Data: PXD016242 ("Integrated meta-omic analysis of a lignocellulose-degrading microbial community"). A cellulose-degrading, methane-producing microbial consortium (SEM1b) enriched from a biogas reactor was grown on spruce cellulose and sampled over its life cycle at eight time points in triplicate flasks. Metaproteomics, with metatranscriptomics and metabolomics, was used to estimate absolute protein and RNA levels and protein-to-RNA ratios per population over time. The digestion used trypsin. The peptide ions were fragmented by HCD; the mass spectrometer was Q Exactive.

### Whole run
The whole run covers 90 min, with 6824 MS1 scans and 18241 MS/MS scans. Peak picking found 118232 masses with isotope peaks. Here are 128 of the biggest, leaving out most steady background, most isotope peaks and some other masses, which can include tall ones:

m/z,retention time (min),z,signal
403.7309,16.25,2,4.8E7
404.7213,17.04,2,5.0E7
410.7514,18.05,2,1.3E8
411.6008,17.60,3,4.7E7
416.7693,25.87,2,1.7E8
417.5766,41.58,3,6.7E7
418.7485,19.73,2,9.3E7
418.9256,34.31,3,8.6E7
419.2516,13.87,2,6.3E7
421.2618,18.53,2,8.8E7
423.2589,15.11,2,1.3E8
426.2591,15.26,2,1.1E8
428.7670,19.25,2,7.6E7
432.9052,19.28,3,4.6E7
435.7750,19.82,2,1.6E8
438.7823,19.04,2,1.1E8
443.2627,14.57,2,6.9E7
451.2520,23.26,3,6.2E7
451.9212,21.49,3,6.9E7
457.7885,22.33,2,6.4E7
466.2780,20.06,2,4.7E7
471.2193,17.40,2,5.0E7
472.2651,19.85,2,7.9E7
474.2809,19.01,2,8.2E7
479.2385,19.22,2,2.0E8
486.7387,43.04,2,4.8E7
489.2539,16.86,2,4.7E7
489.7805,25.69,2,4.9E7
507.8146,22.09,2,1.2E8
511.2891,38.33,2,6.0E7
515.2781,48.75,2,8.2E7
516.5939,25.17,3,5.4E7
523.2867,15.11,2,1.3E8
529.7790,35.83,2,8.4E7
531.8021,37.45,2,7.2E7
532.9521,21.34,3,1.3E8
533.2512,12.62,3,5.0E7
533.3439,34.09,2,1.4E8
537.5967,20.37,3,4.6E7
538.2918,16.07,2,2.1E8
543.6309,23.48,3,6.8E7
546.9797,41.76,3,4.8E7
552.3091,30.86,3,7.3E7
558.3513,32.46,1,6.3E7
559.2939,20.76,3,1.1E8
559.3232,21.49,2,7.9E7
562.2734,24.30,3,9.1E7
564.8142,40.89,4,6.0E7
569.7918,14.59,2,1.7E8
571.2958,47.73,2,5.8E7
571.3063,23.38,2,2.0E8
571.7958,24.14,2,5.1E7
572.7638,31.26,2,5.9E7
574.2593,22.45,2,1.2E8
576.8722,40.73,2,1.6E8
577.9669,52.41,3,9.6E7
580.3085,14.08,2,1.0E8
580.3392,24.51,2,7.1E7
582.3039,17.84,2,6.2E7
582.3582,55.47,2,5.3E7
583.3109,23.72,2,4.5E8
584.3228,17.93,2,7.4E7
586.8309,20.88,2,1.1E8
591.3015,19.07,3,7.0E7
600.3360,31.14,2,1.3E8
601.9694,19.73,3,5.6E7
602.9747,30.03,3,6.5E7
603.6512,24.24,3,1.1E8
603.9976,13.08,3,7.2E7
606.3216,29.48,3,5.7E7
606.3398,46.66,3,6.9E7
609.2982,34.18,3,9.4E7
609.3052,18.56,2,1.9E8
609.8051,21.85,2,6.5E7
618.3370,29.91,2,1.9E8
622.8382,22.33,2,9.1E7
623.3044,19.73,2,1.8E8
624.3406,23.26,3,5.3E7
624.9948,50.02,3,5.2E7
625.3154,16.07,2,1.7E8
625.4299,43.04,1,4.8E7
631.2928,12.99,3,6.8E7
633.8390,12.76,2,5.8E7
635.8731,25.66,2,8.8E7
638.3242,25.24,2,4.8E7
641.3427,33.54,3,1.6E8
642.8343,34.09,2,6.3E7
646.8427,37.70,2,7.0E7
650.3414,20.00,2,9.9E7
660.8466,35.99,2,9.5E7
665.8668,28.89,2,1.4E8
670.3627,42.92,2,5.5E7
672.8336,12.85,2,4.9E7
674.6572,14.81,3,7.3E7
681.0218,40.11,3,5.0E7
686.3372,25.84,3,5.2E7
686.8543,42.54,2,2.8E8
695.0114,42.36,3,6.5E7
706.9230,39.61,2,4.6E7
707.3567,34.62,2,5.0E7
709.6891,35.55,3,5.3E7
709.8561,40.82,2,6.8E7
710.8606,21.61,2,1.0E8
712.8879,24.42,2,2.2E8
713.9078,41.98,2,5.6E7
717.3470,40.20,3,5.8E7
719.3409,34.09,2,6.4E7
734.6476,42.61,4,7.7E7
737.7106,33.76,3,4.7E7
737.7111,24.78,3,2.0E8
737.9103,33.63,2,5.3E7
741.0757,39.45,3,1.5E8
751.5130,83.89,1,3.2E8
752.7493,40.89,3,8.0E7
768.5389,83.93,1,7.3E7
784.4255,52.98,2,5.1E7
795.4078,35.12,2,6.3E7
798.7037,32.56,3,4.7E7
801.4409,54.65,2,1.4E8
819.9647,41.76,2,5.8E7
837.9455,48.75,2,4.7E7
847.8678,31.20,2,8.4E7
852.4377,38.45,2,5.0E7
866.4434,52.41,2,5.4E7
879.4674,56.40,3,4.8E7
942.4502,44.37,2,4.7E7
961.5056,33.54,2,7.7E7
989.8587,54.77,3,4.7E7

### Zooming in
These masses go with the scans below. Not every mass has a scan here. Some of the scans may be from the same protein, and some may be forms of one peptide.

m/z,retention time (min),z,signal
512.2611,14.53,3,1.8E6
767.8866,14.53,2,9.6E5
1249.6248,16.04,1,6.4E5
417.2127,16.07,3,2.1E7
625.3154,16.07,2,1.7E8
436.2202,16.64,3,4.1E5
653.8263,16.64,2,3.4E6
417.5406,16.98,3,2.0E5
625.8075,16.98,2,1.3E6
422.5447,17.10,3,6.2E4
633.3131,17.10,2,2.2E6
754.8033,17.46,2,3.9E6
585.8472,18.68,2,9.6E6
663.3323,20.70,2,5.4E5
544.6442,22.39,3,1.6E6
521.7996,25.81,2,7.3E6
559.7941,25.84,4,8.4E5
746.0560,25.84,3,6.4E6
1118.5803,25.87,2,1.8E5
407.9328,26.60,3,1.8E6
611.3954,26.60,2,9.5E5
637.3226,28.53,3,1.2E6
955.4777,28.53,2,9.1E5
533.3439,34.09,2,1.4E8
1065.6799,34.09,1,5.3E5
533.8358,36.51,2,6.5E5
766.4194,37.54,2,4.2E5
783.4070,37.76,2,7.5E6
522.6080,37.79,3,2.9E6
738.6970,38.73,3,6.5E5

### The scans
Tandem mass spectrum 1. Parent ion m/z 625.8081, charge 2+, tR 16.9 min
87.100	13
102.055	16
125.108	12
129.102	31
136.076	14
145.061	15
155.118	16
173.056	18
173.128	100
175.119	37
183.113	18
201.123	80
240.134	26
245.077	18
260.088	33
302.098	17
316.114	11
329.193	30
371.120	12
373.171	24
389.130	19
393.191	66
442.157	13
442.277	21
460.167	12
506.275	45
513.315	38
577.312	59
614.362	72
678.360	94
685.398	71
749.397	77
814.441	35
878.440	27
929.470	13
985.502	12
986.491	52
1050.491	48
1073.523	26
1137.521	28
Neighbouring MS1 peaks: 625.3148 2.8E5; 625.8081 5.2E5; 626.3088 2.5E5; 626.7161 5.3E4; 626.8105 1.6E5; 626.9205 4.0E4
Ranking: {"LSGN[+0.9840]EATAIAM[+15.9949]R": "confident, 99%"}
Peak assignments: 102.055 (imm. E) | 145.061 (int(SG)) | 173.056 (int(GN[+0.9840])) | 173.128 (a2) | 175.119 (y1) | 183.113 (b2-18) | 201.123 (b2) | 240.134 (b3-18) | 245.077 (int(N[+0.9840]E)) | 260.088 (int(SGN[+0.9840])) | 302.098 (int(GN[+0.9840]E)) | 316.114 (int(N[+0.9840]EA)) | 329.193 (y3-64) | 373.171 (b4) | 389.130 (int(SGN[+0.9840]E)) | 393.191 (y3) | 442.277 (y4-64) | 506.275 (y4) | 513.315 (y5-64) | 577.312 (y5) | 614.362 (y6-64) | 678.360 (y6) | 685.398 (y7-64) | 749.397 (y7) | 814.441 (y8-64) | 878.440 (y8) | 929.470 (y9-64) | 986.491 (y10-64) | 1050.491 (y10) | 1073.523 (y11-64) | 1137.521 (y11)

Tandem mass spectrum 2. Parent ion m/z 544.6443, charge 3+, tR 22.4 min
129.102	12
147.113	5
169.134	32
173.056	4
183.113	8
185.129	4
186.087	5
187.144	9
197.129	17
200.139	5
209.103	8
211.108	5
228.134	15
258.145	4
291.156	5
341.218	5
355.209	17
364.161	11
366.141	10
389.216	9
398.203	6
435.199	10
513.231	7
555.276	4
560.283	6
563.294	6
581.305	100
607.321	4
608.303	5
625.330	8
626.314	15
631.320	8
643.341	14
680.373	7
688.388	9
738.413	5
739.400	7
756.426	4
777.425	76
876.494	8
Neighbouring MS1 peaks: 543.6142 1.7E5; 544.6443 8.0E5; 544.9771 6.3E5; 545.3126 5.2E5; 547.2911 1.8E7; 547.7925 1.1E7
Ranking: {"LNSTGVAVIPVPEHAK": "likely, 80%", "LNSTGVAIVPVPEHAK": "unlikely, 10%"}
The peaks leave doubt about the order of one residue pair.
Peak assignments for the first candidate: 129.102 (y1-18) | 147.113 (y1) | 169.134 (int(PV-28)) | 197.129 (int(PV)) | 200.139 (a2) | 209.103 (int(HA)) | 211.108 (b2-17) | 228.134 (b2) | 258.145 (int(TGV)) | 291.156 (y5^2) | 355.209 (y3) | 364.161 (int(PEH)) | 389.216 (y7^2) | 398.203 (b4-18) | 435.199 (int(PEHA)) | 555.276 (b6-17) | 560.283 (int(PVPEH)) | 563.294 (y5-18) | 581.305 (y5) | 625.330 (b7-18) | 626.314 (b7-17) | 631.320 (int(PVPEHA)) | 643.341 (b7) | 680.373 (y6) | 777.425 (y7)

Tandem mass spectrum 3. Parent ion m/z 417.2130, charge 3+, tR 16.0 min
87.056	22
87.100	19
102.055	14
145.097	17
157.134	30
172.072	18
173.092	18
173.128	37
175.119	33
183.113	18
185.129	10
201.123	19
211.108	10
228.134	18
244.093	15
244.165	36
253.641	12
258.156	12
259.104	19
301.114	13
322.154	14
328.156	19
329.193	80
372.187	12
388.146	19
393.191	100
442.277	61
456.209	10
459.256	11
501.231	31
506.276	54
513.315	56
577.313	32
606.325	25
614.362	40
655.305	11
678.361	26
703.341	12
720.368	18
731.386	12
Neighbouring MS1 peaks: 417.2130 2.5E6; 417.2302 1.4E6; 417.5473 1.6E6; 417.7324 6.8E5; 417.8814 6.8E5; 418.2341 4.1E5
Against scan 1, this peptide measures about 0.98 Da lighter. Shared peaks include that scan's b2, y1, y3, y4, y5 and y6. Moved by the same mass: that scan's b4 to 372.187.
Ranking: {"LSGNEATAIAM[+15.9949]R": "confident, 99%"}
Peak assignments: 87.056 (imm. N) | 102.055 (imm. E) | 173.128 (a2) | 175.119 (y1) | 183.113 (b2-18) | 201.123 (b2) | 253.641 (y4^2) | 258.156 (y2-64) | 259.104 (int(SGN)) | 301.114 (int(GNE)) | 322.154 (y2) | 329.193 (y3-64) | 372.187 (b4) | 388.146 (int(SGNE)) | 393.191 (y3) | 442.277 (y4-64) | 501.231 (b5) | 506.276 (y4) | 513.315 (y5-64) | 577.313 (y5) | 614.362 (y6-64) | 655.305 (b7-18) | 678.361 (y6) | 731.386 (y7-18)

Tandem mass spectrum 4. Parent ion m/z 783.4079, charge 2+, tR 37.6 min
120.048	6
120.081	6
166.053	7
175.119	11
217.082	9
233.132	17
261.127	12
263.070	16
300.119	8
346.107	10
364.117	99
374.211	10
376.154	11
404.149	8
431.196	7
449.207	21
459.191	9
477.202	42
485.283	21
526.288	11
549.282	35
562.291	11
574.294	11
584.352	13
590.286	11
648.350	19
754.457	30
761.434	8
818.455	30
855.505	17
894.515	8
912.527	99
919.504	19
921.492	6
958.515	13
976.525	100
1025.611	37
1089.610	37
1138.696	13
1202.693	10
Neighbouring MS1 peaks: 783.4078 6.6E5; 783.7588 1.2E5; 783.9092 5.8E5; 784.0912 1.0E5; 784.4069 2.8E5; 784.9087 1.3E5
Ranking: {"TDM[+15.9949]LLGTGLVGGIM[+15.9949]R": "confident, 99%"}
Peak assignments: 175.119 (y1) | 217.082 (b2) | 233.132 (int(M[+15.9949]L-28)) | 261.127 (int(M[+15.9949]L)) | 263.070 (int(DM[+15.9949])) | 300.119 (b3-64) | 346.107 (b3-18) | 364.117 (b3) | 374.211 (int(M[+15.9949]LL)) | 376.154 (int(DM[+15.9949]L)) | 449.207 (a4) | 459.191 (b4-18) | 477.202 (b4) | 485.283 (y5-64) | 526.288 (b5-64) | 549.282 (y5) | 562.291 (a5) | 584.352 (y6-64) | 590.286 (b5) | 648.350 (y6) | 754.457 (y8-64) | 761.434 (y7) | 818.455 (y8) | 855.505 (y9-64) | 912.527 (y10-64) | 919.504 (y9) | 958.515 (y10-18) | 976.525 (y10) | 1025.611 (y11-64) | 1089.610 (y11) | 1138.696 (y12-64) | 1202.693 (y12)

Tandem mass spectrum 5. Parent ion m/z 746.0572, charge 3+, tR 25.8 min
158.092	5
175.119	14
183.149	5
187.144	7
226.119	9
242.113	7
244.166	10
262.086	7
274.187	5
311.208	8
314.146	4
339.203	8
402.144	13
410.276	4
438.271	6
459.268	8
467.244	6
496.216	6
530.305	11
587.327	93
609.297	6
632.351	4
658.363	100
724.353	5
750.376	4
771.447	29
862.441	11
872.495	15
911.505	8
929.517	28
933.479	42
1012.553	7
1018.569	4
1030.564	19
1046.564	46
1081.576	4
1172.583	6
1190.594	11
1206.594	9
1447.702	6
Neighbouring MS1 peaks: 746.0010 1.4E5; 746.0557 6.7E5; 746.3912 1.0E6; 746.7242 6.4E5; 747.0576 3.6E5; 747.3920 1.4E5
Ranking: {"AGPLVGHTEAIC[+57.0215]TGTLAGANAVR": "confident, 99%"}
Peak assignments: 158.092 (y1-17) | 175.119 (y1) | 226.119 (b3) | 262.086 (int(C[+57.0215]T)) | 274.187 (y2) | 311.208 (a4) | 314.146 (int(AGAN)) | 339.203 (b4) | 410.276 (a5) | 438.271 (b5) | 459.268 (y4) | 467.244 (b10^2) | 530.305 (y5) | 587.327 (y6) | 632.351 (b7) | 658.363 (y7) | 724.353 (b15-18^2) | 771.447 (y8) | 862.441 (b9) | 872.495 (y9) | 911.505 (y10-18) | 929.517 (y10) | 933.479 (b10) | 1012.553 (y11-18) | 1018.569 (a11) | 1030.564 (y11) | 1046.564 (b11) | 1172.583 (y12-18) | 1190.594 (y12) | 1206.594 (b12) | 1447.702 (b15-18)

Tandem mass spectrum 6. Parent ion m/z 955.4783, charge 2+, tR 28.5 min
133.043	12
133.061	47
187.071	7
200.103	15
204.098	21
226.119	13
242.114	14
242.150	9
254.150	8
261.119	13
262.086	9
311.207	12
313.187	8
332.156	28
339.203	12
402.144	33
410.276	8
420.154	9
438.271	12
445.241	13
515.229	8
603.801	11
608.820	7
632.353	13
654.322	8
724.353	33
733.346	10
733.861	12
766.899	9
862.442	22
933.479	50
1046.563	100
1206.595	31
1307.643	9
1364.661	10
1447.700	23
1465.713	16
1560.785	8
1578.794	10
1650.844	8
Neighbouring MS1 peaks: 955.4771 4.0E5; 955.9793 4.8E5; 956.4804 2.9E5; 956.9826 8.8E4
Against scan 5, the neutral mass is about 326.21 Da lighter. The peaks in common include that scan's b3, b4, b5, b7, b9, b10, b11 and b12. Shifted by that mass: that scan's y4 to 133.061 (y1 here), y5 to 204.098 (y2 here), y6 to 261.119 (y3 here), y7 to 332.156 (y4 here), y8 to 445.241 (y5 here).
Ranking: {"AGPLVGHTEAIC[+57.0215]TGTLAGAN": "confident, 99%"}
Peak assignments: 133.043 (imm. C(cam)) | 133.061 (y1) | 187.071 (y2-17) | 200.103 (int(AGA)) | 204.098 (y2) | 226.119 (b3) | 242.150 (int(LAG)) | 261.119 (y3) | 262.086 (int(C[+57.0215]T)) | 311.207 (a4) | 313.187 (int(LAGA)) | 332.156 (y4) | 339.203 (b4) | 410.276 (a5) | 420.154 (int(C[+57.0215]TGT)) | 438.271 (b5) | 445.241 (y5) | 603.801 (b12^2) | 632.353 (b7) | 654.322 (b13^2) | 724.353 (b15-18^2) | 862.442 (b9) | 933.479 (b10) | 1046.563 (b11) | 1206.595 (b12) | 1307.643 (b13) | 1364.661 (b14) | 1447.700 (b15-18) | 1465.713 (b15) | 1560.785 (b16-18) | 1578.794 (b16)

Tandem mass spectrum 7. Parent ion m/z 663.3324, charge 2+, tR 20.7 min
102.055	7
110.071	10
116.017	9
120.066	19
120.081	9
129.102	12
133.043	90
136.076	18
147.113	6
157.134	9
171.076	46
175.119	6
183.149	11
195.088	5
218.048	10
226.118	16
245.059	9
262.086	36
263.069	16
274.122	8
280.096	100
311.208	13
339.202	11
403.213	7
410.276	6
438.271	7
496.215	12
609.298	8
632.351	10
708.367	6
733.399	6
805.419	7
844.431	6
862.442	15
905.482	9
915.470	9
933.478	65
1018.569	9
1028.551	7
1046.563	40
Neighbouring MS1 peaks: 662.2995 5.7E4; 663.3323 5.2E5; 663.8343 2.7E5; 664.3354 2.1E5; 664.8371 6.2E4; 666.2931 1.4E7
Compared with scan 6, this peptide measures about 584.29 Da lighter. Recurring here: scan 6's b3, b4, b5, b7, b9, b10 and b11.
Ranking: {"AGPLVGHTEAIC[+57.0215]T": "confident, 99%"}
Peak assignments: 102.055 (y1-18) | 110.071 (imm. H) | 120.066 (y1) | 133.043 (imm. C(cam)) | 195.088 (int(GH)) | 226.118 (b3) | 262.086 (y2-18) | 274.122 (int(IC[+57.0215])) | 280.096 (y2) | 311.208 (a4) | 339.202 (b4) | 410.276 (a5) | 438.271 (b5) | 632.351 (b7) | 733.399 (b8) | 844.431 (b9-18) | 862.442 (b9) | 905.482 (a10) | 915.470 (b10-18) | 933.478 (b10) | 1018.569 (a11) | 1028.551 (b11-18) | 1046.563 (b11)

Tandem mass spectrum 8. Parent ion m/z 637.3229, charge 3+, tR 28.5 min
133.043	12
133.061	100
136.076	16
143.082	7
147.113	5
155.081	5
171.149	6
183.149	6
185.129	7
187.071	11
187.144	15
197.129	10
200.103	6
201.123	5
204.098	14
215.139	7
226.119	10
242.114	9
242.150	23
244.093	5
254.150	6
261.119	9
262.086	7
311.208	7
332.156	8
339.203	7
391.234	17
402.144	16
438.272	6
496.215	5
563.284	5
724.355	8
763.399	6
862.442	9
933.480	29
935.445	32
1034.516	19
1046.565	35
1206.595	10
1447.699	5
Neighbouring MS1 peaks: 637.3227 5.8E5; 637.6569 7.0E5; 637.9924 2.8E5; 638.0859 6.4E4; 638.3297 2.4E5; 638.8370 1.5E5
The same neutral mass as scan 6, at another charge and at about the same time. The peaks in common include that scan's b9, b10, b11, b12, y1, y2, y3 and y4.
Ranking: {"AGPLVGHTEAIC[+57.0215]TGTLAGAN": "confident, 99%"}
Peak assignments: 133.043 (imm. C(cam)) | 133.061 (y1) | 155.081 (int(GP)) | 185.129 (int(AI)) | 187.071 (y2-17) | 187.144 (int(TL-28)) | 197.129 (int(TL-18)) | 200.103 (int(AGA)) | 204.098 (y2) | 215.139 (int(TL)) | 226.119 (b3) | 242.150 (int(LAG)) | 244.093 (y3-17) | 261.119 (y3) | 262.086 (int(C[+57.0215]T)) | 311.208 (a4) | 332.156 (y4) | 339.203 (b4) | 438.272 (b5) | 724.355 (b15-18^2) | 862.442 (b9) | 933.480 (b10) | 1046.565 (b11) | 1206.595 (b12) | 1447.699 (b15-18)

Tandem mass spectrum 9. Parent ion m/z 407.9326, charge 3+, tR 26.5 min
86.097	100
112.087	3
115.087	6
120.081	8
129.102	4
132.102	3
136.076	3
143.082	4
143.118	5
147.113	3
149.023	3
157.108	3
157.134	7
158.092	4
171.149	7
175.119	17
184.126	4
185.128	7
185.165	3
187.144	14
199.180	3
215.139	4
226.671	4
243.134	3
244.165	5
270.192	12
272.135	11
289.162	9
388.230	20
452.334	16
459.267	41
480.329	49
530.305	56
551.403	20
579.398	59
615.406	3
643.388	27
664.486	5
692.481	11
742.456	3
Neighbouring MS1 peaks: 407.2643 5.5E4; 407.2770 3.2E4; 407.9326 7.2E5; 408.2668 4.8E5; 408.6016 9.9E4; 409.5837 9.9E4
Ranking: {"RLPIVLAAVNR": "confident, 99%"}
Peak assignments: 86.097 (imm. L/I) | 112.087 (imm. R-17) | 115.087 (int(AA-28)) | 143.082 (int(AA)) | 157.108 (y1-18) | 157.134 (int(LA-28)) | 158.092 (y1-17) | 175.119 (y1) | 184.126 (b3^2) | 185.128 (int(LA)) | 270.192 (b2) | 272.135 (y2-17) | 289.162 (y2) | 388.230 (y3) | 452.334 (a4) | 459.267 (y4) | 480.329 (b4) | 530.305 (y5) | 551.403 (a5) | 579.398 (b5) | 643.388 (y6) | 664.486 (a6) | 692.481 (b6) | 742.456 (y7)

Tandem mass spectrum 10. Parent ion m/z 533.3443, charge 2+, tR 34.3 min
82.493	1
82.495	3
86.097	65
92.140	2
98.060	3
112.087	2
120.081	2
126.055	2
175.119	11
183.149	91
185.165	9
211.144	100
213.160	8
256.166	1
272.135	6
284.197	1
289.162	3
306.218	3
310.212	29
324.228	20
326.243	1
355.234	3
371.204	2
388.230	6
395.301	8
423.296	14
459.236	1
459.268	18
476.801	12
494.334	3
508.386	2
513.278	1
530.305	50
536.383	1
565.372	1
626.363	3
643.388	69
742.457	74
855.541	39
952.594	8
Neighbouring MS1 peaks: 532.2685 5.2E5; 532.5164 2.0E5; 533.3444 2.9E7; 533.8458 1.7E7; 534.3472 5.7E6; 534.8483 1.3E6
Relative to scan 9, the neutral mass is about 156.10 Da lighter. Recurring here: scan 9's y1, y2, y3, y4, y5, y6 and y7. Moved by the same mass: scan 9's b4 to 324.228 (b3 here), b5 to 423.296 (b4 here), b6 to 536.383 (b5 here).
Ranking: {"LPIVLAAVNR": "confident, 99%"}
Peak assignments: 86.097 (imm. L/I) | 112.087 (imm. R-17) | 175.119 (y1) | 183.149 (a2) | 185.165 (int(IV-28)) | 211.144 (b2) | 213.160 (int(IV)) | 256.166 (int(LAA)) | 272.135 (y2-17) | 284.197 (int(VLA)) | 289.162 (y2) | 306.218 (b3-18) | 310.212 (int(PIV)) | 324.228 (b3) | 326.243 (int(IVL)) | 355.234 (int(VLAA)) | 371.204 (y3-17) | 388.230 (y3) | 395.301 (a4) | 423.296 (b4) | 459.268 (y4) | 476.801 (y9^2) | 494.334 (int(PIVLA)) | 508.386 (a5) | 513.278 (y5-17) | 530.305 (y5) | 536.383 (b5) | 565.372 (int(PIVLAA)) | 626.363 (y6-17) | 643.388 (y6) | 742.457 (y7) | 855.541 (y8) | 952.594 (y9)

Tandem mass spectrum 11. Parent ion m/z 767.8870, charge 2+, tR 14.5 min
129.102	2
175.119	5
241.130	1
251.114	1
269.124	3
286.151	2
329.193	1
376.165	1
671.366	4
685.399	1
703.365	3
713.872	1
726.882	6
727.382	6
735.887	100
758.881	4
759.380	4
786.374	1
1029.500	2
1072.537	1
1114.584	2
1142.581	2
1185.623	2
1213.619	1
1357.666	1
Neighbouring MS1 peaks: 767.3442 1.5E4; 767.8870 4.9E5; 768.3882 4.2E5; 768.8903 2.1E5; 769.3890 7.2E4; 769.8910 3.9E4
Ranking: {"ERLSGNEATAIAM[+15.9949]R": "confident, 99%"}
Peak assignments: 175.119 (y1) | 269.124 (b2-17) | 286.151 (b2) | 329.193 (y3-64) | 376.165 (y3-17) | 671.366 (y13-64^2) | 685.399 (y7-64) | 703.365 (y13^2) | 735.887 (prec-64^2) | 758.881 (prec-18^2) | 759.380 (prec-17^2) | 786.374 (b7) | 1029.500 (b10) | 1072.537 (y11-64) | 1114.584 (a11) | 1142.581 (b11) | 1185.623 (a12) | 1213.619 (b12)

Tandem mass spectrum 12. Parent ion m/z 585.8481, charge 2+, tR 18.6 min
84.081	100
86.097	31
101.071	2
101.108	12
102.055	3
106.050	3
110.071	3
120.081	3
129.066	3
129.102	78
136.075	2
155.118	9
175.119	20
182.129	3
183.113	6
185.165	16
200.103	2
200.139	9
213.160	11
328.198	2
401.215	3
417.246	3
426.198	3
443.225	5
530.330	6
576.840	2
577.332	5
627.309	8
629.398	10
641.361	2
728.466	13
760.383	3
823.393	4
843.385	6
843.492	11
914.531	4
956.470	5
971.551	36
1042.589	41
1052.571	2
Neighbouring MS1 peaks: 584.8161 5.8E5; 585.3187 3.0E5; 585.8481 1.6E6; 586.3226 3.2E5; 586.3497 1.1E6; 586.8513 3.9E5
Ranking: {"KAGADVVLLER": "confident, 99%"}
Peak assignments: 84.081 (imm. K-17) | 86.097 (imm. L/I) | 101.071 (int(AG-28)) | 101.108 (a1) | 102.055 (imm. E) | 129.066 (int(AG)) | 175.119 (y1) | 182.129 (b2-18) | 183.113 (b2-17) | 185.165 (int(VL-28)) | 200.103 (int(AGA)) | 200.139 (b2) | 213.160 (int(VL)) | 328.198 (b4) | 417.246 (y3) | 426.198 (b5-17) | 443.225 (b5) | 530.330 (y4) | 576.840 (prec-18^2) | 577.332 (prec-17^2) | 629.398 (y5) | 641.361 (b7) | 728.466 (y6) | 843.492 (y7) | 914.531 (y8) | 971.551 (y9) | 1042.589 (y10)

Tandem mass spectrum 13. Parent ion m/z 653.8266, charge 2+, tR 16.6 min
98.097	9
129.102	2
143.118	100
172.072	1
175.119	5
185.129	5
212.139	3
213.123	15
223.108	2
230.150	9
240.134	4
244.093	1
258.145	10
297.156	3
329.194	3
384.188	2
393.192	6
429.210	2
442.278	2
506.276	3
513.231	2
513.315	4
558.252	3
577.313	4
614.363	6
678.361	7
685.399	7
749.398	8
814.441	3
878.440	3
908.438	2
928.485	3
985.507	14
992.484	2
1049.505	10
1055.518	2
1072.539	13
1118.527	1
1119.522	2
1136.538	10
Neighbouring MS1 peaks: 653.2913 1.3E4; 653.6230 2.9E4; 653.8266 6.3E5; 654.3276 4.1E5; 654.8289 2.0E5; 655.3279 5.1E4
Compared with scan 3, the neutral mass is about 57.02 Da heavier. Recurring here: that scan's y1, y3, y4, y5 and y6. Shifted by that mass: that scan's b2 to 258.145, b4 to 429.210, b5 to 558.252.
Ranking: {"[+57.0215]-LSGNEATAIAM[+15.9949]R": "probable, 85%"}
Peak assignments: 143.118 (a1) | 172.072 (int(GN)) | 175.119 (y1) | 185.129 (int(AI)) | 230.150 (a2) | 240.134 (b2-18) | 244.093 (int(NE)) | 258.145 (b2) | 297.156 (b3-18) | 329.194 (y3-64) | 393.192 (y3) | 429.210 (b4) | 442.278 (y4-64) | 506.276 (y4) | 513.315 (y5-64) | 558.252 (b5) | 577.313 (y5) | 614.363 (y6-64) | 678.361 (y6) | 685.399 (y7-64) | 749.398 (y7) | 814.441 (y8-64) | 878.440 (y8) | 928.485 (y9-64) | 985.507 (y10-64) | 992.484 (y9) | 1049.505 (y10) | 1072.539 (y11-64) | 1118.527 (y11-18) | 1136.538 (y11)

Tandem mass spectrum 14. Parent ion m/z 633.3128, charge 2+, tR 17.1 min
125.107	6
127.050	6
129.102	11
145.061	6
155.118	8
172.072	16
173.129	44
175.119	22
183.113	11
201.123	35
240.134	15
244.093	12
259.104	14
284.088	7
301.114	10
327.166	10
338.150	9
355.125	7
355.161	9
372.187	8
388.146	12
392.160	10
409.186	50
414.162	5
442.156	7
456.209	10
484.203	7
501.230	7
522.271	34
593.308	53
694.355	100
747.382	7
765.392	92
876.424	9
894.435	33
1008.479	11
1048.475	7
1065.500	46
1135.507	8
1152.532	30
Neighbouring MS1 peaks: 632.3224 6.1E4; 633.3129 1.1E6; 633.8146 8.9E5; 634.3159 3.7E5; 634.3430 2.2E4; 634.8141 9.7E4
Compared with scan 3, the neutral mass is about 15.99 Da heavier. The peaks in common include that scan's b2, b4, b5 and y1. Shifted by that mass: scan 3's y2 to 338.150, y3 to 409.186, y4 to 522.271, y5 to 593.308, y6 to 694.355.
Ranking: {"LSGNEATAIAM[+31.9898]R": "probable, 90%"}
Peak assignments: 127.050 (int(SG-18)) | 145.061 (int(SG)) | 172.072 (int(GN)) | 173.129 (a2) | 175.119 (y1) | 183.113 (b2-18) | 201.123 (b2) | 240.134 (b3-18) | 244.093 (int(NE)) | 259.104 (int(SGN)) | 301.114 (int(GNE)) | 338.150 (y2) | 355.161 (b4-17) | 372.187 (b4) | 388.146 (int(SGNE)) | 392.160 (y3-17) | 409.186 (y3) | 484.203 (b5-17) | 501.230 (b5) | 522.271 (y4) | 593.308 (y5) | 694.355 (y6) | 747.382 (y7-18) | 765.392 (y7) | 876.424 (y8-18) | 894.435 (y8) | 1008.479 (y9) | 1048.475 (y10-17) | 1065.500 (y10) | 1135.507 (y11-17) | 1152.532 (y11)

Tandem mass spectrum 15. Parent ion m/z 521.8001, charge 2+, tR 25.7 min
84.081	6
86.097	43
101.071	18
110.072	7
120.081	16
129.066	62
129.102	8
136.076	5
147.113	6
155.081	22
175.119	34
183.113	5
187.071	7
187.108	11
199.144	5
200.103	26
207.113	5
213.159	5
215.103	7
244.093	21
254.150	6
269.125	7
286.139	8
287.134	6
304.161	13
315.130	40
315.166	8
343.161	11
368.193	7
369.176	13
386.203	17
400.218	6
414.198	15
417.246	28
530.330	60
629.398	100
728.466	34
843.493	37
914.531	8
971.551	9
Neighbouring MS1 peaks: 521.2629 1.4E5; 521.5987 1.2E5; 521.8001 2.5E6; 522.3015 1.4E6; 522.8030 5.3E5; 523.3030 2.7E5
Relative to scan 12, this peptide measures about 128.10 Da lighter. The peaks in common include scan 12's y1, y3, y4, y5, y6, y7, y8 and y9. Moved by the same mass: scan 12's b4 to 200.103 (b3 here), b5 to 315.130 (b4 here).
Ranking: {"AGADVVLLER": "confident, 99%"}
Peak assignments: 86.097 (imm. L/I) | 101.071 (a2) | 129.066 (b2) | 175.119 (y1) | 187.071 (int(AD)) | 187.108 (int(DV-28)) | 199.144 (int(VV)) | 200.103 (b3) | 213.159 (int(VL)) | 215.103 (int(DV)) | 244.093 (int(GAD)) | 286.139 (int(ADV)) | 287.134 (y2-17) | 304.161 (y2) | 315.130 (b4) | 343.161 (int(GADV)) | 386.203 (a5) | 400.218 (y3-17) | 414.198 (b5) | 417.246 (y3) | 530.330 (y4) | 629.398 (y5) | 728.466 (y6) | 843.493 (y7) | 914.531 (y8) | 971.551 (y9)

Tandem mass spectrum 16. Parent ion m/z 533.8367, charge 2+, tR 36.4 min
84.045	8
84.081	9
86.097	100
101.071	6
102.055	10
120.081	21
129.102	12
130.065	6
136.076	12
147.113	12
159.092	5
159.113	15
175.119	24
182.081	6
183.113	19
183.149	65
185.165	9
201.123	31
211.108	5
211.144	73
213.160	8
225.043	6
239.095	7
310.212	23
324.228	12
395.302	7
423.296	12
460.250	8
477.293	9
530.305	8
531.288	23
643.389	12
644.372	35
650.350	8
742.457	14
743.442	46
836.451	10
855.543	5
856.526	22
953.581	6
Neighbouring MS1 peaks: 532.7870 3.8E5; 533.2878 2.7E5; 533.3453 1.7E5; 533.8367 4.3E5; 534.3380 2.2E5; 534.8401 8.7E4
Relative to scan 10, the neutral mass is about 0.98 Da heavier. The peaks in common include that scan's b2, b3, b4 and y1. Moved by the same mass: scan 10's y4 to 460.250, y5 to 531.288, y6 to 644.372, y7 to 743.442, y8 to 856.526.
Ranking: {"LPIVLAAVN[+0.9840]R": "probable, 95%"}
Peak assignments: 86.097 (imm. L/I) | 175.119 (y1) | 183.149 (a2) | 185.165 (int(IV-28)) | 211.144 (b2) | 213.160 (int(IV)) | 310.212 (int(PIV)) | 324.228 (b3) | 395.302 (a4) | 423.296 (b4) | 460.250 (y4) | 477.293 (y9^2) | 531.288 (y5) | 644.372 (y6) | 743.442 (y7) | 856.526 (y8) | 953.581 (y9)

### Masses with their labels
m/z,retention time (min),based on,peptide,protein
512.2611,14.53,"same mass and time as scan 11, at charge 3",ERLSGNEATAIAM[+15.9949]R,Pyruvate flavodoxin/ferredoxin oxidoreductase domain protein (A3DI15)
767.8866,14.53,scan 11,ERLSGNEATAIAM[+15.9949]R,Pyruvate flavodoxin/ferredoxin oxidoreductase domain protein (A3DI15)
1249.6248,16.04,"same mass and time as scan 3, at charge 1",LSGNEATAIAM[+15.9949]R,Pyruvate flavodoxin/ferredoxin oxidoreductase domain protein (A3DI15)
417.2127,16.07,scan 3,LSGNEATAIAM[+15.9949]R,Pyruvate flavodoxin/ferredoxin oxidoreductase domain protein (A3DI15)
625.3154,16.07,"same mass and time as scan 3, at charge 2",LSGNEATAIAM[+15.9949]R,Pyruvate flavodoxin/ferredoxin oxidoreductase domain protein (A3DI15)
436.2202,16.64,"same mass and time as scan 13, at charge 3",[+57.0215]-LSGNEATAIAM[+15.9949]R,Pyruvate flavodoxin/ferredoxin oxidoreductase domain protein (A3DI15)
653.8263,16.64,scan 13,[+57.0215]-LSGNEATAIAM[+15.9949]R,Pyruvate flavodoxin/ferredoxin oxidoreductase domain protein (A3DI15)
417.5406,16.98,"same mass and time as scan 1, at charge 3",LSGN[+0.9840]EATAIAM[+15.9949]R,Pyruvate flavodoxin/ferredoxin oxidoreductase domain protein (A3DI15)
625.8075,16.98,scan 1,LSGN[+0.9840]EATAIAM[+15.9949]R,Pyruvate flavodoxin/ferredoxin oxidoreductase domain protein (A3DI15)
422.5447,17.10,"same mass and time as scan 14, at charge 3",LSGNEATAIAM[+31.9898]R,Pyruvate flavodoxin/ferredoxin oxidoreductase domain protein (A3DI15)
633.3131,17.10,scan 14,LSGNEATAIAM[+31.9898]R,Pyruvate flavodoxin/ferredoxin oxidoreductase domain protein (A3DI15)
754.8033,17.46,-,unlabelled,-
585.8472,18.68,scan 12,KAGADVVLLER,FAD-dependent pyridine nucleotide-disulfide oxidoreductase (F4LUX7)
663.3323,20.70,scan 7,AGPLVGHTEAIC[+57.0215]T,FAD-dependent pyridine nucleotide-disulfide oxidoreductase (F4LUX7)
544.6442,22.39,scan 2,LNSTGVAVIPVPEHAK (uncertain),"FAD-dependent pyridine nucleotide-disulfide oxidoreductase (F4LUX7), if the peptide is right"
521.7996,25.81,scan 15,AGADVVLLER,FAD-dependent pyridine nucleotide-disulfide oxidoreductase (F4LUX7)
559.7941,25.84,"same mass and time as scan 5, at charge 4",AGPLVGHTEAIC[+57.0215]TGTLAGANAVR,FAD-dependent pyridine nucleotide-disulfide oxidoreductase (F4LUX7)
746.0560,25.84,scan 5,AGPLVGHTEAIC[+57.0215]TGTLAGANAVR,FAD-dependent pyridine nucleotide-disulfide oxidoreductase (F4LUX7)
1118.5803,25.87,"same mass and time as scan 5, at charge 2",AGPLVGHTEAIC[+57.0215]TGTLAGANAVR,FAD-dependent pyridine nucleotide-disulfide oxidoreductase (F4LUX7)
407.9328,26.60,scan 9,RLPIVLAAVNR,Pyruvate flavodoxin/ferredoxin oxidoreductase domain protein (A3DI15)
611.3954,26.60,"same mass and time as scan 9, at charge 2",RLPIVLAAVNR,Pyruvate flavodoxin/ferredoxin oxidoreductase domain protein (A3DI15)
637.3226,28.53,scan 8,AGPLVGHTEAIC[+57.0215]TGTLAGAN,FAD-dependent pyridine nucleotide-disulfide oxidoreductase (F4LUX7)
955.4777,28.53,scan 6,AGPLVGHTEAIC[+57.0215]TGTLAGAN,FAD-dependent pyridine nucleotide-disulfide oxidoreductase (F4LUX7)
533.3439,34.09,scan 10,LPIVLAAVNR,Pyruvate flavodoxin/ferredoxin oxidoreductase domain protein (A3DI15)
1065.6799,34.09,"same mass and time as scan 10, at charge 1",LPIVLAAVNR,Pyruvate flavodoxin/ferredoxin oxidoreductase domain protein (A3DI15)
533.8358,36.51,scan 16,LPIVLAAVN[+0.9840]R,Pyruvate flavodoxin/ferredoxin oxidoreductase domain protein (A3DI15)
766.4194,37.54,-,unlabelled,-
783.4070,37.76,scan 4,TDM[+15.9949]LLGTGLVGGIM[+15.9949]R,FAD-dependent pyridine nucleotide-disulfide oxidoreductase (F4LUX7)
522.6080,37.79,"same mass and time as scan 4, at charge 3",TDM[+15.9949]LLGTGLVGGIM[+15.9949]R,FAD-dependent pyridine nucleotide-disulfide oxidoreductase (F4LUX7)
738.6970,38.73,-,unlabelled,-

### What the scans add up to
- Scans 1, 3, 9, 10, 11, 13, 14 and 16: 4 peptides of Pyruvate flavodoxin/ferredoxin oxidoreductase domain protein (Cthe_2392, A3DI15, Acetivibrio thermocellus). These scans cover residues 5-18 and 99-109 of its 394 residues.
- Scans 4, 5, 6, 7, 8, 12 and 15: 6 peptides of FAD-dependent pyridine nucleotide-disulfide oxidoreductase (TEPIRE1_1469, F4LUX7, Tepidanaerobacter acetatoxydans). These scans cover residues 22-47 and 326-348 of its 427 residues. Scan 2 may belong here too.